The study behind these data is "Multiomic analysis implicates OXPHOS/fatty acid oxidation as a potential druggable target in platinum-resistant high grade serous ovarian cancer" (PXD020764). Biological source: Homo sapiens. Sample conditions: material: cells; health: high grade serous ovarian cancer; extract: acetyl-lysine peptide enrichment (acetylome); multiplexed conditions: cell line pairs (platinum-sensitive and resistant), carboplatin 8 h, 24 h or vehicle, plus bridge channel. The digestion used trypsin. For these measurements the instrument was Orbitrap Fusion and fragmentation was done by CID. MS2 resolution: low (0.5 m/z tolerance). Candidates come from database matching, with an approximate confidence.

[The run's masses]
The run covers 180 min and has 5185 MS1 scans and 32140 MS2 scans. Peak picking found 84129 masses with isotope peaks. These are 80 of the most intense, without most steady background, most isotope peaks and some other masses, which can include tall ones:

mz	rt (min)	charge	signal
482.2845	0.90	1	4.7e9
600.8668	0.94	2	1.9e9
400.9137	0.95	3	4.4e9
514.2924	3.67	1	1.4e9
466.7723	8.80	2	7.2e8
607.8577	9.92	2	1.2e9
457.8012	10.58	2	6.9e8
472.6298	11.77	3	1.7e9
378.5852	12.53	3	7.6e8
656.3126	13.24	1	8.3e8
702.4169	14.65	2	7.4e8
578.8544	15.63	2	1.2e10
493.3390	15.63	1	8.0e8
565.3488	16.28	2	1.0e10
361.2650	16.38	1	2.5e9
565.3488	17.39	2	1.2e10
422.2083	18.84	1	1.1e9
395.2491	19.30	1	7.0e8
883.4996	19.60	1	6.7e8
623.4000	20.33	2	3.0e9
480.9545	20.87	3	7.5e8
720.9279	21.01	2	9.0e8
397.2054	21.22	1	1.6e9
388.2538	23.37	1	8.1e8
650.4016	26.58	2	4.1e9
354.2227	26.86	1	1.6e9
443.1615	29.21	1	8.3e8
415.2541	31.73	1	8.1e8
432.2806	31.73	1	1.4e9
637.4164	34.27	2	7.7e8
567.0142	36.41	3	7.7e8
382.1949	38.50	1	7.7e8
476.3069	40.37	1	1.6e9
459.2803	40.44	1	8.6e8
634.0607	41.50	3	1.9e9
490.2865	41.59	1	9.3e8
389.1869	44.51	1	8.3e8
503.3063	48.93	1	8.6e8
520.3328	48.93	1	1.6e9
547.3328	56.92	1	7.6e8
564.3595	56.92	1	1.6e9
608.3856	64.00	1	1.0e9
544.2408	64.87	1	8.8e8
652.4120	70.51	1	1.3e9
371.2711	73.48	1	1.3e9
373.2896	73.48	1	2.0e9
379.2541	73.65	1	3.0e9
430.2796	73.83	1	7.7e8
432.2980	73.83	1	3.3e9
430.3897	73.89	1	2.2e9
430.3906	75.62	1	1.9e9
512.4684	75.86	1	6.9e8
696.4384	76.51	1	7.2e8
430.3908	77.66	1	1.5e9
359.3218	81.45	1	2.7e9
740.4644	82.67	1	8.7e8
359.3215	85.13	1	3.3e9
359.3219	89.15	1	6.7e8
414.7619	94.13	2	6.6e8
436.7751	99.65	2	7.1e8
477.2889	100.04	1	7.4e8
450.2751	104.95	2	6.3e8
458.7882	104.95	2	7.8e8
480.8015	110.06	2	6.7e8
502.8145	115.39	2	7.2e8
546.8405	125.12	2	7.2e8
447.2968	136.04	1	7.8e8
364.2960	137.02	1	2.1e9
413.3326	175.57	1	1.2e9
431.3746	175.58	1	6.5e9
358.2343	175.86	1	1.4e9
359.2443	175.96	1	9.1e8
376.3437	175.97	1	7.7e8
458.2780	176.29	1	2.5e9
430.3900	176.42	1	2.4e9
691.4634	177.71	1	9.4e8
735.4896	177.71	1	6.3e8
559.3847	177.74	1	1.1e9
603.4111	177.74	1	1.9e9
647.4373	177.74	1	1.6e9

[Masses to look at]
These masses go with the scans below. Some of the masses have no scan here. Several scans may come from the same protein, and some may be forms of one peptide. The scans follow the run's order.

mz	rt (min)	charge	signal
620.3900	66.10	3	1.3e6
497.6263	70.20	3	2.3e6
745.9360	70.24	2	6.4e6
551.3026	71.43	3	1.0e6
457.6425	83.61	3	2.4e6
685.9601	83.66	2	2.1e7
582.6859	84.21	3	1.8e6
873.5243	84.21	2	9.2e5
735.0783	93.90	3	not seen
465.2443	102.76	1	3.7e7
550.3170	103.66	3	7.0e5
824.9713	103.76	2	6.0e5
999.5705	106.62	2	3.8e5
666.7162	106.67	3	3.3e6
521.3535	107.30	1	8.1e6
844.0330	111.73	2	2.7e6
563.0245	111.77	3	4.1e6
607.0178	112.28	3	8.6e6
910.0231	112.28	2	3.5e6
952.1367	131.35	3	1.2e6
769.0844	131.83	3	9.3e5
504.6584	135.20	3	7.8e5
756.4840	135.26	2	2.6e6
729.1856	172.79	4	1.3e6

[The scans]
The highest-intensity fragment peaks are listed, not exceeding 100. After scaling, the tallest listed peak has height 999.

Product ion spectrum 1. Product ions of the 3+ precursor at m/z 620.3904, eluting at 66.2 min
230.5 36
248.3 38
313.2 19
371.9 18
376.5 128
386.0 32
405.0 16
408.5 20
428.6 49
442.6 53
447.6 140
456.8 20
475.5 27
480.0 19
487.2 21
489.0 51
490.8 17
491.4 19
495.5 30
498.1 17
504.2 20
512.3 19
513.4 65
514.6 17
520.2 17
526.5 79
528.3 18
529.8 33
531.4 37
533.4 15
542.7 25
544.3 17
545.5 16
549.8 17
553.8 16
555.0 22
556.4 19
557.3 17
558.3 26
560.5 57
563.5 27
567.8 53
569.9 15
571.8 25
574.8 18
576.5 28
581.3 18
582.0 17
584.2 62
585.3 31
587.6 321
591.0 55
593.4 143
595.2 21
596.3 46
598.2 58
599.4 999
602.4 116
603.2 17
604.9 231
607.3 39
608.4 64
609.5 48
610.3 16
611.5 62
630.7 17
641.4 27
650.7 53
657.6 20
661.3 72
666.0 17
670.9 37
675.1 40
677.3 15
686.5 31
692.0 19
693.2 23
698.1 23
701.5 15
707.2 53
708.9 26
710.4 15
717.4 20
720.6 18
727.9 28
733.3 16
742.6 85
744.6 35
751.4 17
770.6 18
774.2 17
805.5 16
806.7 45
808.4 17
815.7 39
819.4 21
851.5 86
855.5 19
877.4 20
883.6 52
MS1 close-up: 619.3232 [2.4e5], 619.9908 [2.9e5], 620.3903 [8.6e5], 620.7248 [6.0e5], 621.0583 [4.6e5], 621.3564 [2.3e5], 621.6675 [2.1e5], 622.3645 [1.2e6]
Sequence: [+229.1629]-RTLK[+42.0106]IPAM[+15.9949]TIAK[+229.1629]
Confidence: 0.99
Protein: 60 kDa heat shock protein, mitochondrial (HSPD1, P10809)
Assigned peaks: y1+ = 376.5, y2+ = 447.6, y3+ = 560.5, b8++ = 599.4, b11++ or a4+ = 742.6, b5+ = 883.6

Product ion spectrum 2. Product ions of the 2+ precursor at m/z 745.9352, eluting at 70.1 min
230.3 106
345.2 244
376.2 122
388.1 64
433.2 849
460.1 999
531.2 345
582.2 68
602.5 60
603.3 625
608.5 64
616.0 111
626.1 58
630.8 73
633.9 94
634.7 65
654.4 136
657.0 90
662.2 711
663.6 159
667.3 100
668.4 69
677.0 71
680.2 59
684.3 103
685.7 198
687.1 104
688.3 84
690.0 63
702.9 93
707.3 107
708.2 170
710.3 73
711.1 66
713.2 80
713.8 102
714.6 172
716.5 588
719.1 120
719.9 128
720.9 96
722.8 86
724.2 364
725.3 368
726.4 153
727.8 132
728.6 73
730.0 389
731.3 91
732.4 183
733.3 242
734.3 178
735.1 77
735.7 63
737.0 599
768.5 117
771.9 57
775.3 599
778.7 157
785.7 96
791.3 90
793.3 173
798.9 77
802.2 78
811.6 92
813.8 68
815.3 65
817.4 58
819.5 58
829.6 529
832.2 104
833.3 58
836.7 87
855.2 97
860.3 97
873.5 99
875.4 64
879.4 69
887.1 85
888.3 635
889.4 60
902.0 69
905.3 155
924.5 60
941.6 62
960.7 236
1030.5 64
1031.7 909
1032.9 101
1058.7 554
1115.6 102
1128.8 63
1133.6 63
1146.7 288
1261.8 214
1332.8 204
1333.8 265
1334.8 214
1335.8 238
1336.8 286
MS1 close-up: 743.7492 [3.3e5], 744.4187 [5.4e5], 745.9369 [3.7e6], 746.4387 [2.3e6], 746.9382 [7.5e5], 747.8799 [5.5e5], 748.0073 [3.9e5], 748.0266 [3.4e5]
Sequence: [+229.1629]-DDAMLLK[+42.0106]GK[+229.1629]
Confidence: 0.99
Protein: 60 kDa heat shock protein, mitochondrial (HSPD1, P10809)
Assigned peaks: b1+ = 345.2, y1+ = 376.2, y2+ = 433.2, b2+ = 460.1, b3+ = 531.2, y3+ = 603.3, b4+ = 662.2, y4+ = 716.5, precursor-H2O++ = 737.0, b5+ = 775.3, y5+ = 829.6, b6+ = 888.3, b6+ isotope = 889.4, y6+ = 960.7, a7+ = 1030.5, y7+ = 1031.7, y7+ isotope = 1032.9, b7+ = 1058.7, b8+ = 1115.6, y8-H2O+ = 1128.8, y8+ = 1146.7

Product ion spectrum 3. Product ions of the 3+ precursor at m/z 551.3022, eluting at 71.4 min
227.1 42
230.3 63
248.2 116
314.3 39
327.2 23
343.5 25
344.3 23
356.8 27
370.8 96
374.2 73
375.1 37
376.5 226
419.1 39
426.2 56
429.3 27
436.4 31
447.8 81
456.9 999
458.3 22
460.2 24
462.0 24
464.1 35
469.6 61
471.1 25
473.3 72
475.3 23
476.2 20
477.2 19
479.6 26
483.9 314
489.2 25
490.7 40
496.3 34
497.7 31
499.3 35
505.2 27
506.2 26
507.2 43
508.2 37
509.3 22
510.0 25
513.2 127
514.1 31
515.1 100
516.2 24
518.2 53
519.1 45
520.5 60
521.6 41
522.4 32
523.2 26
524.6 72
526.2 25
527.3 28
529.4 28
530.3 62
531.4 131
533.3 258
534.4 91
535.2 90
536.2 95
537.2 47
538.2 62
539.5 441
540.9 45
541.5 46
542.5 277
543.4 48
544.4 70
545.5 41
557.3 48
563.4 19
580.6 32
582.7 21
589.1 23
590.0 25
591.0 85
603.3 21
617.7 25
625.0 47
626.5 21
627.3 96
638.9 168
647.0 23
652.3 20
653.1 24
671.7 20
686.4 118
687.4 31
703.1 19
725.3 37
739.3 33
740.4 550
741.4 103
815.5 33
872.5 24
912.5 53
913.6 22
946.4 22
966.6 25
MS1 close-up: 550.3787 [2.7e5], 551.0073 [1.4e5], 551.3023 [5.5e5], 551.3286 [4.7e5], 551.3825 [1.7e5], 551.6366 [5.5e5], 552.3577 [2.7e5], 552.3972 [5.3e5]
Sequence: [+229.1629]-HEMLPEFYK[+229.1629]
Confidence: 0.99
Protein: Cullin-associated NEDD8-dissociated protein 1 (CAND1, Q86VP6)
Assigned peaks: b4++ = 370.8, y1+ = 376.5, y5-H2O++ = 447.8, y5++ = 456.9, b6++ = 483.9, b2+ = 496.3, y6++ = 513.2, y2+ = 539.5, b3+ = 627.3, b8++ = 638.9, y3+ = 686.4, y3+ isotope = 687.4, b4+ = 740.4, b4+ isotope = 741.4, y4+ = 815.5, y5+ = 912.5, y5+ isotope = 913.6

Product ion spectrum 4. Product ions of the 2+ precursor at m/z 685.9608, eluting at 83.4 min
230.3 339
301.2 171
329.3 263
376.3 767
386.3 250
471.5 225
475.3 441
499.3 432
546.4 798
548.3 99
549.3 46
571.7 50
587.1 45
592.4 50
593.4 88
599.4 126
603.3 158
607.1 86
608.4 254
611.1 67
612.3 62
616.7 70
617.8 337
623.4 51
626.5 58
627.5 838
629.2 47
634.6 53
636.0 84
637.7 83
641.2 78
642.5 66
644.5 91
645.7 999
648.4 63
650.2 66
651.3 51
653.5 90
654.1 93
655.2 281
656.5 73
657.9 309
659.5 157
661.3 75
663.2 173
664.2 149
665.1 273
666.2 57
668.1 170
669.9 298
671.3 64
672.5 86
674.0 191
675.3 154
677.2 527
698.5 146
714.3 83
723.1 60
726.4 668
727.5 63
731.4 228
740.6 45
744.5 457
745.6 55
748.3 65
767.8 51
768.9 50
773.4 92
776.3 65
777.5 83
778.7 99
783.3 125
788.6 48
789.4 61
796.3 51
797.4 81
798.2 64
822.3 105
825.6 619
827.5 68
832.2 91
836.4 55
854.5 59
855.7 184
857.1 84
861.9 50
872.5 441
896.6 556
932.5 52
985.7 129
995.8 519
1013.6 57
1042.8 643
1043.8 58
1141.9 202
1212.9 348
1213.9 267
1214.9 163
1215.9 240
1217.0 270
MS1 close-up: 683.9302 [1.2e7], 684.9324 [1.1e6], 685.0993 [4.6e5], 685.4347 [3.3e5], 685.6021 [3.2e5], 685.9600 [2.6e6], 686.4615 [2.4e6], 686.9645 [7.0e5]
Sequence: [+229.1629]-VGLQVVAVK[+229.1629]
Confidence: 0.99
Protein: 60 kDa heat shock protein, mitochondrial (HSPD1, P10809)
Assigned peaks: a1+ = 301.2, b1+ = 329.3, y1+ = 376.3, b2+ = 386.3, a3+ = 471.5, y2+ = 475.3, b3+ = 499.3, y3+ = 546.4, b4+ = 627.5, precursor-H2O++ = 677.2, a5+ = 698.5, b5+ = 726.4, y5+ = 744.5, y5+ isotope = 745.6, b6+ = 825.6, y6+ = 872.5, b7+ = 896.6, y7+ = 985.7, y8+ = 1042.8, y8+ isotope = 1043.8

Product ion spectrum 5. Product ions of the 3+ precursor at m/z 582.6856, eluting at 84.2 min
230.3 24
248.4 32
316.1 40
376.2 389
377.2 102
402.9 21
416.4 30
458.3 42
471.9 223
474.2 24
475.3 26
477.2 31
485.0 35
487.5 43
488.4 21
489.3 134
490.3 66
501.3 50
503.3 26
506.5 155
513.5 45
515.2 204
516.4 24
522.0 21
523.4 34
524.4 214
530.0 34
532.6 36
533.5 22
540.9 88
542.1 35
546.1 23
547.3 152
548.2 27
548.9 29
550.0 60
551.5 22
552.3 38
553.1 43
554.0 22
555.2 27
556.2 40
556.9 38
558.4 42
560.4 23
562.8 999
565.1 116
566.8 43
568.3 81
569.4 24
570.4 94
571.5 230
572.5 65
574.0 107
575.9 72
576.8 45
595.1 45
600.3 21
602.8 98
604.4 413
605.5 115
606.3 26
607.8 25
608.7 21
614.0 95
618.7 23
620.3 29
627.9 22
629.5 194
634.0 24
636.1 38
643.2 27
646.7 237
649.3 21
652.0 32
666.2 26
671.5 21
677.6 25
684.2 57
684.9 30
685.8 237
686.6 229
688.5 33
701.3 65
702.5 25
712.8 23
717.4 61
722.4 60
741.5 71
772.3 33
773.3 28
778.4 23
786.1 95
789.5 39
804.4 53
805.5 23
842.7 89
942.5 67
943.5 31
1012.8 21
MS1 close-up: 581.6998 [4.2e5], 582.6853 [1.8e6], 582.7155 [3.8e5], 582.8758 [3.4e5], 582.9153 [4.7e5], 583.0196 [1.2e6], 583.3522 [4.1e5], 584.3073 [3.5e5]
Sequence: [+229.1629]-DGVTVAK[+42.0106]SIDLK[+229.1629]
Confidence: 0.99
Protein: 60 kDa heat shock protein, mitochondrial (HSPD1, P10809)
Assigned peaks: y1+ = 376.2, y1+ isotope = 377.2, b7++ = 471.9, y2+ = 489.3, b3+ = 501.3, b8-H2O++ = 506.5, b8++ = 515.2, b9-H2O++ = 562.8, y3+ = 604.4, y3+ isotope = 605.5, b10++ = 629.5, b11++ = 685.8, y4+ = 717.4, y5+ = 804.4, y5+ isotope = 805.5, b7+ = 942.5, b7+ isotope = 943.5

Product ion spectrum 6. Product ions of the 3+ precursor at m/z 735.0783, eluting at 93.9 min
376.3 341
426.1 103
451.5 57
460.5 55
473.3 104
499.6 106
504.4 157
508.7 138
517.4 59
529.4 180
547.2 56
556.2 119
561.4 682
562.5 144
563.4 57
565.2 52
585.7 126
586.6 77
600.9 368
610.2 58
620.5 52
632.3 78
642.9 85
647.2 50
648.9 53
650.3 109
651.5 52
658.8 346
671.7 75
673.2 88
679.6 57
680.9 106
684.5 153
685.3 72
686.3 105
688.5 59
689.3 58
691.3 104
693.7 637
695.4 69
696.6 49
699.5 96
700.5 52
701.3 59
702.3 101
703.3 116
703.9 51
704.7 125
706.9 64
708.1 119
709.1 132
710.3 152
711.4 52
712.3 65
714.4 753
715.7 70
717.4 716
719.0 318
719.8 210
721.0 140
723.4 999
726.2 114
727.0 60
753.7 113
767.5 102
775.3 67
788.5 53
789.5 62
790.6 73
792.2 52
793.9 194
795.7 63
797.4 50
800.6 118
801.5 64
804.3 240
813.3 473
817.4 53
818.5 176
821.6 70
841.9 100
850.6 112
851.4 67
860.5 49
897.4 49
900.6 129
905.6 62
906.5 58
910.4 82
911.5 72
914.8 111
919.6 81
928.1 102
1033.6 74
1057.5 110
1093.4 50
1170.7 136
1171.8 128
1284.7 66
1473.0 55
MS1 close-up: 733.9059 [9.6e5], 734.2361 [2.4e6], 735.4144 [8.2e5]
Sequence: [+229.1629]-GYISPYFINTSK[+42.0106]GQK[+229.1629]
Confidence: 0.99
Protein: 60 kDa heat shock protein, mitochondrial (HSPD1, P10809)
Assigned peaks: y1+ = 376.3, y2+ = 504.4, y7++ = 517.4, b7++ = 529.4, y3+ = 561.4, y3+ isotope = 562.5, y13+++ or b8++ = 585.7, b9++ = 642.9, b4+ = 650.3, b4+ isotope = 651.5, b10-H2O++ = 684.5, b10++ = 693.7, y5+ = 818.5, b13++ = 850.6, b6+ = 910.4, b14++ = 914.8, y6+ = 919.6, y7+ = 1033.6, b7+ = 1057.5, b8+ = 1170.7, b9+ = 1284.7

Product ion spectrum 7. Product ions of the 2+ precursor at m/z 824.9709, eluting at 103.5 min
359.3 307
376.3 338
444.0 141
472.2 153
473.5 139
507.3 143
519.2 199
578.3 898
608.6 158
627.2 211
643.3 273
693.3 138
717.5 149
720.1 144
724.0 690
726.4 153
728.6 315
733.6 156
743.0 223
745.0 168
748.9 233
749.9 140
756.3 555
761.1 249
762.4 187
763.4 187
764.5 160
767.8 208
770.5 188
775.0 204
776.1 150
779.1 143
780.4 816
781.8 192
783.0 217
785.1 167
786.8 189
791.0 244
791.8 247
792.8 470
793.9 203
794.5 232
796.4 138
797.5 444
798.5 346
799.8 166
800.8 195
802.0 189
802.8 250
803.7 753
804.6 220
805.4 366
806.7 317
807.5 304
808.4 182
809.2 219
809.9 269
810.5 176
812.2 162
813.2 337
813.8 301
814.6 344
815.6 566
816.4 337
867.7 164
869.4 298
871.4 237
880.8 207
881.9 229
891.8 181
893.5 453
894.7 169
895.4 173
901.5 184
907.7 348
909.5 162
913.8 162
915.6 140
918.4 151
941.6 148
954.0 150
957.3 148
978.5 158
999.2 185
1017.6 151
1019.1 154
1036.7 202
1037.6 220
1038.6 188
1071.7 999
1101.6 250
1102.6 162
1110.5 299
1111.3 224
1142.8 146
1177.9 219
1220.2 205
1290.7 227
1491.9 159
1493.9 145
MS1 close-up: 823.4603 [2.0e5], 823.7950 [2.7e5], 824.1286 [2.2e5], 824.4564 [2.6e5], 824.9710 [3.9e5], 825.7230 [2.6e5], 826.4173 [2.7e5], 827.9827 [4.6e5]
Sequence: [+229.1629]-EIGNIISDAMK[+229.1629]
Confidence: 0.99
Protein: 60 kDa heat shock protein, mitochondrial (HSPD1, P10809)
Assigned peaks: b1+ = 359.3, y1+ = 376.3, b2+ = 472.2, y2+ = 507.3, y3+ = 578.3, b4+ = 643.3, y4+ = 693.3, b5+ = 756.3, y5-H2O+ = 762.4, y5+ = 780.4, precursor-H2O++ = 815.6, b6+ = 869.4, y6+ = 893.5, y6+ isotope = 894.7, b8+ = 1071.7, y10+ = 1290.7

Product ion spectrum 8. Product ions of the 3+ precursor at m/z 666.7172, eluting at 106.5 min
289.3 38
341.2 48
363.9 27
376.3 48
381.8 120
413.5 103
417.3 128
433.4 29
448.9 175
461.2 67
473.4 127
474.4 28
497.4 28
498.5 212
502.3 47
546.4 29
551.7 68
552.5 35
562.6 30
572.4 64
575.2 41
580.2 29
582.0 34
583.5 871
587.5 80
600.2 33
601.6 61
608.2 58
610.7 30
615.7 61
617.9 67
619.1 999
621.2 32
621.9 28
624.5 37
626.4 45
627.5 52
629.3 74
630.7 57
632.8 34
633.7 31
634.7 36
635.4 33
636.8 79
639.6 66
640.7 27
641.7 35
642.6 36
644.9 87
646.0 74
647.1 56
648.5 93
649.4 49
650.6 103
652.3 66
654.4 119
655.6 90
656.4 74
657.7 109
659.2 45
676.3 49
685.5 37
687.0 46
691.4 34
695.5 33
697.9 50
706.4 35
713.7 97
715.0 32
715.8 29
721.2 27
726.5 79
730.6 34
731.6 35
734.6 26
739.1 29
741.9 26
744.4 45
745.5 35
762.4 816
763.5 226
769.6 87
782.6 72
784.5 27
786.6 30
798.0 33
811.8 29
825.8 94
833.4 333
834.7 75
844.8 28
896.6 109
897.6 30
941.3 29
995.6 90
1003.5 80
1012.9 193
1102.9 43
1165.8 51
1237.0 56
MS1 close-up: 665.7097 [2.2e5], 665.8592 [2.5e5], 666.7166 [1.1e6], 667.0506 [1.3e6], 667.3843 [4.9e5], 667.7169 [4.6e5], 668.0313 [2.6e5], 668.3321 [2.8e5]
Against scan 4, the neutral mass is about 627.22 Da heavier. Shared peaks include scan 4's b5+ and b7+. Shifted by that mass: that scan's y1+ to 1003.5 (y9+ here).
Sequence: [+229.1629]-VGLQVVAVK[+42.0106]APGFGDNR
Confidence: 0.99
Protein: 60 kDa heat shock protein, mitochondrial (HSPD1, P10809)
Assigned peaks: y2+ = 289.3, y7++ = 381.8, b6++ = 413.5, y8++ = 417.3, b7++ = 448.9, y4+ = 461.2, b8++ = 498.5, y9++ = 502.3, b9++ = 583.5, y11++ = 587.5, y5+ = 608.2, b10++ = 619.1, b5+ = 726.5, y7-H2O+ = 744.4, y7+ = 762.4, y7+ isotope = 763.5, b13++ = 769.6, y8+ = 833.4, b7+ = 896.6, b7+ isotope = 897.6, b8+ = 995.6, y9+ = 1003.5, b9+ = 1165.8

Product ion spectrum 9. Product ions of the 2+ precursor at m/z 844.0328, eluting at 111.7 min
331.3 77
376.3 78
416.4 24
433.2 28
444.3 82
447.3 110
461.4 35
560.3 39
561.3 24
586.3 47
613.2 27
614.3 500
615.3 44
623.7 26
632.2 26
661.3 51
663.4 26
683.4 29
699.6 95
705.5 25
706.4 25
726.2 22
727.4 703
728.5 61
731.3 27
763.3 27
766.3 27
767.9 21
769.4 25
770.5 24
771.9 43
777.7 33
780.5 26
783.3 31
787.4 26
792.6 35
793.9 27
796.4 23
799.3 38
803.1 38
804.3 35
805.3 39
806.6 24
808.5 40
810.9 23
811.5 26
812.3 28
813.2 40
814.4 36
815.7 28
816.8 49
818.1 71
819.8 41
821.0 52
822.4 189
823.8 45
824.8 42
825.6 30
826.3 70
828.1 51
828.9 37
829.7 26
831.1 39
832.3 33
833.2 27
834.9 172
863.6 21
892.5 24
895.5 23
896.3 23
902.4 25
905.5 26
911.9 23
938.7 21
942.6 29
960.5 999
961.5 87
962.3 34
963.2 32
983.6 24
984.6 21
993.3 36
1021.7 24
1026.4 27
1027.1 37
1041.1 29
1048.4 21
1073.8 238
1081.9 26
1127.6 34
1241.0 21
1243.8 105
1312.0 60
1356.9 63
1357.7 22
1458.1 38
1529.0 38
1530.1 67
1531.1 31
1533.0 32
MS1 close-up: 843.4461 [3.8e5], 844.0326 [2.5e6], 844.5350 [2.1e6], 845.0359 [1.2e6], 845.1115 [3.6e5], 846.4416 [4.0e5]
Against scan 1, the neutral mass is about 172.10 Da lighter. Shared peaks include scan 1's y1+, y2+ and y3+.
Sequence: [+229.1629]-TLK[+42.0106]IPAMTIAK[+229.1629]
Confidence: 0.99
Protein: 60 kDa heat shock protein, mitochondrial (HSPD1, P10809)
Assigned peaks: b1+ = 331.3, y1+ = 376.3, a2+ = 416.4, b2+ = 444.3, y2+ = 447.3, y3+ = 560.3, b3+ = 614.3, b3+ isotope = 615.3, a4+ = 699.6, b4+ = 727.4, b4+ isotope = 728.5, y5+ = 792.6, precursor-H2O++ = 834.9, y6+ = 863.6, b6+ = 895.5, y7-H2O+ = 942.6, y7+ = 960.5, y7+ isotope = 961.5, y8+ = 1073.8, b8+ = 1127.6, y9+ = 1243.8, y10+ = 1356.9

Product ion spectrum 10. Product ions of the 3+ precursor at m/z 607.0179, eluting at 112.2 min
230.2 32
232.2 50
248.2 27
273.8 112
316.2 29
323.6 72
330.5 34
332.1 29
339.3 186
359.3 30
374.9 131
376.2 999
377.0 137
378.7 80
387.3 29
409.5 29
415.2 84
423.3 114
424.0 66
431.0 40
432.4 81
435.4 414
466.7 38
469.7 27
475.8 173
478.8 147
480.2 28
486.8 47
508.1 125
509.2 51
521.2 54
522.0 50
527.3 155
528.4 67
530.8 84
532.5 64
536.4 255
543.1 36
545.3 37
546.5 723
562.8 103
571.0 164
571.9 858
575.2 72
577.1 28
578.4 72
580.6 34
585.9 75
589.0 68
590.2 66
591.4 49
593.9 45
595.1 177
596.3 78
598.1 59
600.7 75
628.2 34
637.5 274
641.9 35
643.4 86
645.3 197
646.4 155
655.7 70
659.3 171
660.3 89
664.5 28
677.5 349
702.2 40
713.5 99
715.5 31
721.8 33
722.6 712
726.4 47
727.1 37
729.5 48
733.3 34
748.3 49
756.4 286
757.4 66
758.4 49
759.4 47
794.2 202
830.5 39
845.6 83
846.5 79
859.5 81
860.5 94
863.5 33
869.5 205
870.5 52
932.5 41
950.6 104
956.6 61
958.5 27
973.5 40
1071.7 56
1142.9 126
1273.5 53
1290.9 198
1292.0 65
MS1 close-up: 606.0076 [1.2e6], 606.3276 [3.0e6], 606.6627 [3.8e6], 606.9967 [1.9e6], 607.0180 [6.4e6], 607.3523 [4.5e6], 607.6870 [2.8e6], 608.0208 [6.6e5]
Relative to scan 7, the neutral mass is about 170.10 Da heavier. Recurring here: that scan's b4+, b5+, b6+, b8+ and y1+. Shifted by that mass: scan 7's y2+ to 677.5 (y3+ here), y4+ to 863.5 (y5+ here), y5+ to 950.6 (y6+ here).
Sequence: [+229.1629]-EIGNIISDAMK[+42.0106]K[+229.1629]
Confidence: 0.99
Protein: 60 kDa heat shock protein, mitochondrial (HSPD1, P10809)
Assigned peaks: y2++ = 273.8, y3++ = 339.3, y4++ = 374.9, y1+ = 376.2, y1+ isotope = 377.0, y5++ = 432.4, b6++ = 435.4, y6++ = 475.8, b7++ = 478.8, b8-H2O++ = 527.3, y7++ = 532.5, b8++ = 536.4, y2+ = 546.5, b9-H2O++ = 562.8, b9++ = 571.9, y8++ = 589.0, b4+ = 643.4, y3+ = 677.5, b11-H2O++ = 713.5, b11++ = 722.6, b5+ = 756.4, b5+ isotope = 757.4, y5-H2O+ = 845.6, y5+ = 863.5, b6+ = 869.5, b6+ isotope = 870.5, y6+ = 950.6, b7+ = 956.6, b8+ = 1071.7, b9+ = 1142.9, y9+ = 1290.9, y9+ isotope = 1292.0

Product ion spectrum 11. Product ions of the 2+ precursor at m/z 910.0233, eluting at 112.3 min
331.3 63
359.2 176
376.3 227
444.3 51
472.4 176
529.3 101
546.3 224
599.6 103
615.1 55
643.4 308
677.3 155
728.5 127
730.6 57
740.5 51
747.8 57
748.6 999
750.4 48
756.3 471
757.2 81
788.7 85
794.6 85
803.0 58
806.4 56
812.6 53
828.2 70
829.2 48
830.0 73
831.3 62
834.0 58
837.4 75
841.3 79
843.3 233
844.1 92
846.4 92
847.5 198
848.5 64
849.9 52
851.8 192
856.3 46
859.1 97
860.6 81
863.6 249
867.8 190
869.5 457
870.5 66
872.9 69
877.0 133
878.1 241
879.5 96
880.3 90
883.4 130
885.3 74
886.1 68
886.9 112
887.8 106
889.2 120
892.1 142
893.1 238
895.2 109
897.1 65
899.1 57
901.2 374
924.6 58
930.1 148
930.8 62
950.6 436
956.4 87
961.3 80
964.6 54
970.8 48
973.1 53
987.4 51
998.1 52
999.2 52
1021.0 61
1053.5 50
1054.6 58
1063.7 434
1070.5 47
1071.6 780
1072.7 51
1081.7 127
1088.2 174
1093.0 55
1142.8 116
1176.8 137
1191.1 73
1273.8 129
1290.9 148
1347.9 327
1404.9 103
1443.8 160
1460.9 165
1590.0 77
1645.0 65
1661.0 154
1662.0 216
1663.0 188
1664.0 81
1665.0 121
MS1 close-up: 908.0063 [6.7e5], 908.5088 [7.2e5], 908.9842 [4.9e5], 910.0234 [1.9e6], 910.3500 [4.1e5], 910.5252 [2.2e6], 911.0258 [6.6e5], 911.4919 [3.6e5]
Same neutral mass as scan 10, in a different charge state and at about the same time. Shared peaks include scan 10's b6+, b8+, b9+, y1+, y2+, y5+, y6+ and y9+.
Sequence: [+229.1629]-EIGNIISDAMK[+42.0106]K[+229.1629]
Confidence: 0.99
Protein: 60 kDa heat shock protein, mitochondrial (HSPD1, P10809)
Assigned peaks: a1+ = 331.3, b1+ = 359.2, y1+ = 376.3, b2+ = 472.4, b3+ = 529.3, y2+ = 546.3, b4+ = 643.4, a5+ = 728.5, y4-H2O+ = 730.6, y4+ = 748.6, y5-NH3+ = 846.4, y5+ = 863.6, b6+ = 869.5, b6+ isotope = 870.5, precursor-H2O++ = 901.2, y6+ = 950.6, b8-NH3+ = 1054.6, y7+ = 1063.7, b8+ = 1071.6, b8+ isotope = 1072.7, b9+ = 1142.8, y8+ = 1176.8, b10+ or y9-NH3+ = 1273.8, y9+ = 1290.9, y10+ = 1347.9, b11+ = 1443.8, y11+ = 1460.9

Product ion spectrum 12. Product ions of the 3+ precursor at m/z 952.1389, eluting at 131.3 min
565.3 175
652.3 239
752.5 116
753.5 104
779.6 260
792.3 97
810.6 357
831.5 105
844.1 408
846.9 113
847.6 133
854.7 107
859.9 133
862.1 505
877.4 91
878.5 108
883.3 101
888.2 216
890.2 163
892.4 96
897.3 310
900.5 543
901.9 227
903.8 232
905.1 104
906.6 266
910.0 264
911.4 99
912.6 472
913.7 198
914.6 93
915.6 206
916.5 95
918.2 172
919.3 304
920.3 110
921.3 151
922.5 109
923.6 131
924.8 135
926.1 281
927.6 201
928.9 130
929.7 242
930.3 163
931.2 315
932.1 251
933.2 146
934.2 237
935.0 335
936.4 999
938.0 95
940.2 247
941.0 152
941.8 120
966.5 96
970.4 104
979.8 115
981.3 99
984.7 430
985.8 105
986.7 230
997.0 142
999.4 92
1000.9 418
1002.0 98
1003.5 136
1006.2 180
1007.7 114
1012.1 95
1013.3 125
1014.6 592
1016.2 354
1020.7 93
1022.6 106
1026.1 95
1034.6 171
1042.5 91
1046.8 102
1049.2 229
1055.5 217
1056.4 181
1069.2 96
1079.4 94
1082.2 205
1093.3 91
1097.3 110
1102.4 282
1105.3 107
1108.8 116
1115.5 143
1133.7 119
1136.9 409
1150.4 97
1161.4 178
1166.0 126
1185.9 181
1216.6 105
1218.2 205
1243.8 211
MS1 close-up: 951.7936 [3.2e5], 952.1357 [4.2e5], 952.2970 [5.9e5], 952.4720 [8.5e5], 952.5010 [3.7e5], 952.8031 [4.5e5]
Sequence: [+229.1629]-PMFFYVTQGQEEIASSGTSYLNR
Confidence: 0.99
Protein: Regulator of nonsense transcripts 1 (UPF1, Q92900)
Assigned peaks: y4+ = 565.3, y5+ = 652.3, b4+ = 752.5, b11++ = 779.6, y7+ = 810.6, b12++ = 844.1, y8+ = 897.3, b13++ = 900.5, b5+ = 915.6, b5+ isotope = 916.5, b14++ = 936.4, b15++ = 979.8, y9+ = 984.7, y9+ isotope = 985.8, b6+ = 1014.6, y10+ = 1055.5, y10+ isotope = 1056.4, b7+ = 1115.5, b8+ = 1243.8

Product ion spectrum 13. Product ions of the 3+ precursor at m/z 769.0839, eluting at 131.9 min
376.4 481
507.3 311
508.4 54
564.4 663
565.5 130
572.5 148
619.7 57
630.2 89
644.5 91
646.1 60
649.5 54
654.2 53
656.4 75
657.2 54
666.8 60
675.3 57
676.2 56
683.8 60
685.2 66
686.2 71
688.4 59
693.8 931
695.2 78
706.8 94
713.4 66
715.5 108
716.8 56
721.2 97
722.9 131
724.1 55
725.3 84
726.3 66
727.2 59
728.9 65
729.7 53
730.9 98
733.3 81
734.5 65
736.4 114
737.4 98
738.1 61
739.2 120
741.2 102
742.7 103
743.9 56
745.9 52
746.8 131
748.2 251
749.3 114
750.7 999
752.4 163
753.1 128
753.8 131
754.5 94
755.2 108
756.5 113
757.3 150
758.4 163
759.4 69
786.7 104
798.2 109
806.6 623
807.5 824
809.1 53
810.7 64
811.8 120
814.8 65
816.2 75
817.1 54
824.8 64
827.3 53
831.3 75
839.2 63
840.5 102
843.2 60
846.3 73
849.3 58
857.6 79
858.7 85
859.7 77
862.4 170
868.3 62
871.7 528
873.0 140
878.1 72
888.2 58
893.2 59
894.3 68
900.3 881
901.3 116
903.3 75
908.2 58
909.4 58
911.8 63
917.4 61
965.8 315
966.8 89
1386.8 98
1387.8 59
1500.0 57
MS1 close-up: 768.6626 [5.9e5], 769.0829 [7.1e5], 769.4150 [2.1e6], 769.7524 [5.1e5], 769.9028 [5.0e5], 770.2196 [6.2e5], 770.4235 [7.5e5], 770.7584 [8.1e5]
Sequence: [+229.1629]-DGK[+42.0106]TLNDELEIIEGMK[+229.1629]
Confidence: 0.99
Protein: 60 kDa heat shock protein, mitochondrial (HSPD1, P10809)
Assigned peaks: y1+ = 376.4, y2+ = 507.3, y3+ = 564.4, y3+ isotope = 565.5, b3+ = 572.5, y9++ = 646.1, b10++ or y4+ = 693.8, b11++ = 750.7, b5+ = 786.7, b12-H2O++ = 798.2, y5+ = 806.6, y13-H2O++ = 858.7, b13++ = 871.7, b14++ = 900.3, b15++ = 965.8, b10+ = 1386.8, b10+ isotope = 1387.8, b11+ = 1500.0

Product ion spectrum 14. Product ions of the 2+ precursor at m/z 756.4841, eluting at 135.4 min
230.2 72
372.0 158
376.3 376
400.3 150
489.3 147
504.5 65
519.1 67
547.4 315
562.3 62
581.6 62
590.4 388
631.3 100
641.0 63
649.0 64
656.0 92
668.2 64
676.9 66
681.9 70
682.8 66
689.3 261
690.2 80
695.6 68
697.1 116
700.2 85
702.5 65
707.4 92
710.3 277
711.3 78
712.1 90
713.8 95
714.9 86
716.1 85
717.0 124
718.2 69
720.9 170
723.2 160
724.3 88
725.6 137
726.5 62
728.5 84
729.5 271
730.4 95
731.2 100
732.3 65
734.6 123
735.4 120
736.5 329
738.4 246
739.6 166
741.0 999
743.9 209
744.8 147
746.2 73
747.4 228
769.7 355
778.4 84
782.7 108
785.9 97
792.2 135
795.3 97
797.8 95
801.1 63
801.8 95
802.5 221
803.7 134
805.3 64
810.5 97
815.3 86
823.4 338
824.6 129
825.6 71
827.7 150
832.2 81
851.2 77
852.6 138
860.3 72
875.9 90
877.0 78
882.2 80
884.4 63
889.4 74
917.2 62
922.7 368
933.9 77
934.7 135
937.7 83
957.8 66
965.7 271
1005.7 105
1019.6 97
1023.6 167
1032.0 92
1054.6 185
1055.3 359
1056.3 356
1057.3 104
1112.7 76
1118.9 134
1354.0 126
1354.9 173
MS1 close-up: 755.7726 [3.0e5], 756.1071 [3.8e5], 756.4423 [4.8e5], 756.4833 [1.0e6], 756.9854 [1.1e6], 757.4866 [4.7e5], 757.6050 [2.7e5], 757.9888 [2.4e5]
Sequence: [+229.1629]-GLFYLVTIK[+229.1629]
Confidence: 0.99
Protein: Methyltransferase HEMK2 (HEMK2, Q9Y5N5)
Assigned peaks: y1+ = 376.3, b2+ = 400.3, y2+ = 489.3, b3+ = 547.4, y3+ = 590.4, y4+ = 689.3, y4+ isotope = 690.2, b4+ = 710.3, b4+ isotope = 711.3, precursor-H2O++ = 747.4, y5+ = 802.5, y5+ isotope = 803.7, b5-H2O+ = 805.3, b5+ = 823.4, b5+ isotope = 824.6, b6+ = 922.7, y6+ = 965.7, b7-H2O+ = 1005.7, b7+ = 1023.6, y7+ = 1112.7

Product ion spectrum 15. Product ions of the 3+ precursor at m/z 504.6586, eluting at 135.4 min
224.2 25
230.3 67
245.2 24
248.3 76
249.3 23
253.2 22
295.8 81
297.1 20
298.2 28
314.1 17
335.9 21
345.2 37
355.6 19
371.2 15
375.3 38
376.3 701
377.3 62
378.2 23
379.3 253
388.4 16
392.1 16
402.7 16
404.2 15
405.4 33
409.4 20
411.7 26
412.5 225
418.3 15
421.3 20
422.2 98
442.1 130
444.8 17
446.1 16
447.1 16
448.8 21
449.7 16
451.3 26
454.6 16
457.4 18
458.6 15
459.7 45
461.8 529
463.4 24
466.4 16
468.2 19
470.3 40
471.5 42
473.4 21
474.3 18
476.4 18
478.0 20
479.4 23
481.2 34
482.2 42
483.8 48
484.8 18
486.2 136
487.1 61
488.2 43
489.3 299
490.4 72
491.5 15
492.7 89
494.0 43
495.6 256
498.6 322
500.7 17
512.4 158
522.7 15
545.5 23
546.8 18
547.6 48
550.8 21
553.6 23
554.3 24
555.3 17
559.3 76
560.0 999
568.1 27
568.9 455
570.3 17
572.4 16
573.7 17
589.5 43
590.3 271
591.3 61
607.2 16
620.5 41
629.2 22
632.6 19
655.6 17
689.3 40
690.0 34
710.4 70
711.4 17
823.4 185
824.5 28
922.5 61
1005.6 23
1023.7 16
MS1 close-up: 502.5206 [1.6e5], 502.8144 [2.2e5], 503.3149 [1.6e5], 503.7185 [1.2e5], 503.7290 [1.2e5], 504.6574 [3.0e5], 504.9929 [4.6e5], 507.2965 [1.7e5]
Same neutral mass as scan 14, at another charge and at about the same time. Recurring here: that scan's b4+, b5+, b6+, y1+, y2+ and y3+.
Sequence: [+229.1629]-GLFYLVTIK[+229.1629]
Confidence: 0.99
Protein: Methyltransferase HEMK2 (HEMK2, Q9Y5N5)
Assigned peaks: y3++ = 295.8, y4++ = 345.2, y1+ = 376.3, y1+ isotope = 377.3, b5++ = 412.5, b6++ = 461.8, y2+ = 489.3, y2+ isotope = 490.4, precursor-H2O+++ = 498.6, b7++ = 512.4, b8-H2O++ = 560.0, b8++ = 568.9, y3+ = 590.3, y3+ isotope = 591.3, b4+ = 710.4, b4+ isotope = 711.4, b5+ = 823.4, b5+ isotope = 824.5, b6+ = 922.5, b7-H2O+ = 1005.6

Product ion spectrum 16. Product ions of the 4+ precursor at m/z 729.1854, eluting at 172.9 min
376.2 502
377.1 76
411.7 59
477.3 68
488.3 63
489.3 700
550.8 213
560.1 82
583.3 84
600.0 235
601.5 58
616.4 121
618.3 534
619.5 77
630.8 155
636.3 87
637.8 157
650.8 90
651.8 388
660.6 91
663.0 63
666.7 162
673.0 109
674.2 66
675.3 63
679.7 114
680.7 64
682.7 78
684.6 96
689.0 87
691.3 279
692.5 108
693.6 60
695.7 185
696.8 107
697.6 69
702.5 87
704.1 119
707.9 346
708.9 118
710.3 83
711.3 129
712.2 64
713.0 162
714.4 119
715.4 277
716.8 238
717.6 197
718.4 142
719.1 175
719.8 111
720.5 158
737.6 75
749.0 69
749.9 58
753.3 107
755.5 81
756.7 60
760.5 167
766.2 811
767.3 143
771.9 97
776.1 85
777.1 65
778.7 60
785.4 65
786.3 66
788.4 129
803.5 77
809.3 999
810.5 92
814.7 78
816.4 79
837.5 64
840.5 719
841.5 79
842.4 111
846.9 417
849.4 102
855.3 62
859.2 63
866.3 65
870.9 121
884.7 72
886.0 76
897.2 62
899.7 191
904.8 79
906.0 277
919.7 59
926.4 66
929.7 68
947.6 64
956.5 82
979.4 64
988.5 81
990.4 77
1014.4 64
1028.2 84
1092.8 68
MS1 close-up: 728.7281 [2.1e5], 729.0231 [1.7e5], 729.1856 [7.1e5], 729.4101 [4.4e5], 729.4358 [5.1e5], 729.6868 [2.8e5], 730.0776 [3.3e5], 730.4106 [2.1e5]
Sequence: [+229.1629]-LLALLSLGEVGHHIDLSGQLELK[+229.1629]
Confidence: 0.99
Protein: Cullin-associated NEDD8-dissociated protein 1 (CAND1, Q86VP6)
Assigned peaks: y1+ = 376.2, y1+ isotope = 377.1, y2+ = 489.3, y3+ = 618.3, y10++ = 673.0, b12-H2O++ = 707.9, y4-NH3+ = 714.4, b12++ = 716.8, b5+ = 753.3, b20+++ = 766.2, b13++ = 785.4, b21+++ = 809.3, b6+ = 840.5, y5-NH3+ or b14++ = 842.4, b22+++ = 846.9, b15++ = 899.7, b18++ = 1028.2

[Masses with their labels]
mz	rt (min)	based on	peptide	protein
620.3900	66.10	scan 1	[+229.1629]-RTLK[+42.0106]IPAM[+15.9949]TIAK[+229.1629]	HSPD1
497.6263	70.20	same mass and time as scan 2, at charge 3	[+229.1629]-DDAMLLK[+42.0106]GK[+229.1629]	HSPD1
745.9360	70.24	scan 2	[+229.1629]-DDAMLLK[+42.0106]GK[+229.1629]	HSPD1
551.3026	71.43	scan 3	[+229.1629]-HEMLPEFYK[+229.1629]	CAND1
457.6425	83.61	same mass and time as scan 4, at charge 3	[+229.1629]-VGLQVVAVK[+229.1629]	HSPD1
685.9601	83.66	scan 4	[+229.1629]-VGLQVVAVK[+229.1629]	HSPD1
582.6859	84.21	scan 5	[+229.1629]-DGVTVAK[+42.0106]SIDLK[+229.1629]	HSPD1
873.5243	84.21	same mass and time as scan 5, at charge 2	[+229.1629]-DGVTVAK[+42.0106]SIDLK[+229.1629]	HSPD1
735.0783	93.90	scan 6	[+229.1629]-GYISPYFINTSK[+42.0106]GQK[+229.1629]	HSPD1
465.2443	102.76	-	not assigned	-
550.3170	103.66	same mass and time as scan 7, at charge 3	[+229.1629]-EIGNIISDAMK[+229.1629]	HSPD1
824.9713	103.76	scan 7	[+229.1629]-EIGNIISDAMK[+229.1629]	HSPD1
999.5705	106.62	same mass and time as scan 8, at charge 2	[+229.1629]-VGLQVVAVK[+42.0106]APGFGDNR	HSPD1
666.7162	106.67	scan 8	[+229.1629]-VGLQVVAVK[+42.0106]APGFGDNR	HSPD1
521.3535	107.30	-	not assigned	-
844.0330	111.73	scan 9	[+229.1629]-TLK[+42.0106]IPAMTIAK[+229.1629]	HSPD1
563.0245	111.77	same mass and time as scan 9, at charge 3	[+229.1629]-TLK[+42.0106]IPAMTIAK[+229.1629]	HSPD1
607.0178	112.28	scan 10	[+229.1629]-EIGNIISDAMK[+42.0106]K[+229.1629]	HSPD1
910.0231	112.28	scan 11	[+229.1629]-EIGNIISDAMK[+42.0106]K[+229.1629]	HSPD1
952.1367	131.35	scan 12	[+229.1629]-PMFFYVTQGQEEIASSGTSYLNR	UPF1
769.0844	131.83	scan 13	[+229.1629]-DGK[+42.0106]TLNDELEIIEGMK[+229.1629]	HSPD1
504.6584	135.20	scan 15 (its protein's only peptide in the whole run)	[+229.1629]-GLFYLVTIK[+229.1629]	HEMK2 (rests on one peptide)
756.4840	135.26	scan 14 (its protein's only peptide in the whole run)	[+229.1629]-GLFYLVTIK[+229.1629]	HEMK2 (rests on one peptide)
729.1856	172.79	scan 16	[+229.1629]-LLALLSLGEVGHHIDLSGQLELK[+229.1629]	CAND1

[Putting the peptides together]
- Scans 1, 2, 4, 5, 6, 7, 8, 9, 10, 11 and 13: 10 peptides of 60 kDa heat shock protein, mitochondrial (HSPD1, P10809). These scans cover residues 76-87, 181-192, 203-218, 222-236, 293-309, 353-361 and 470-481 of its 573 residues.
- Scans 3 and 16: 2 peptides of Cullin-associated NEDD8-dissociated protein 1 (CAND1, Q86VP6). These scans cover residues 365-373 and 836-858 of its 1230 residues.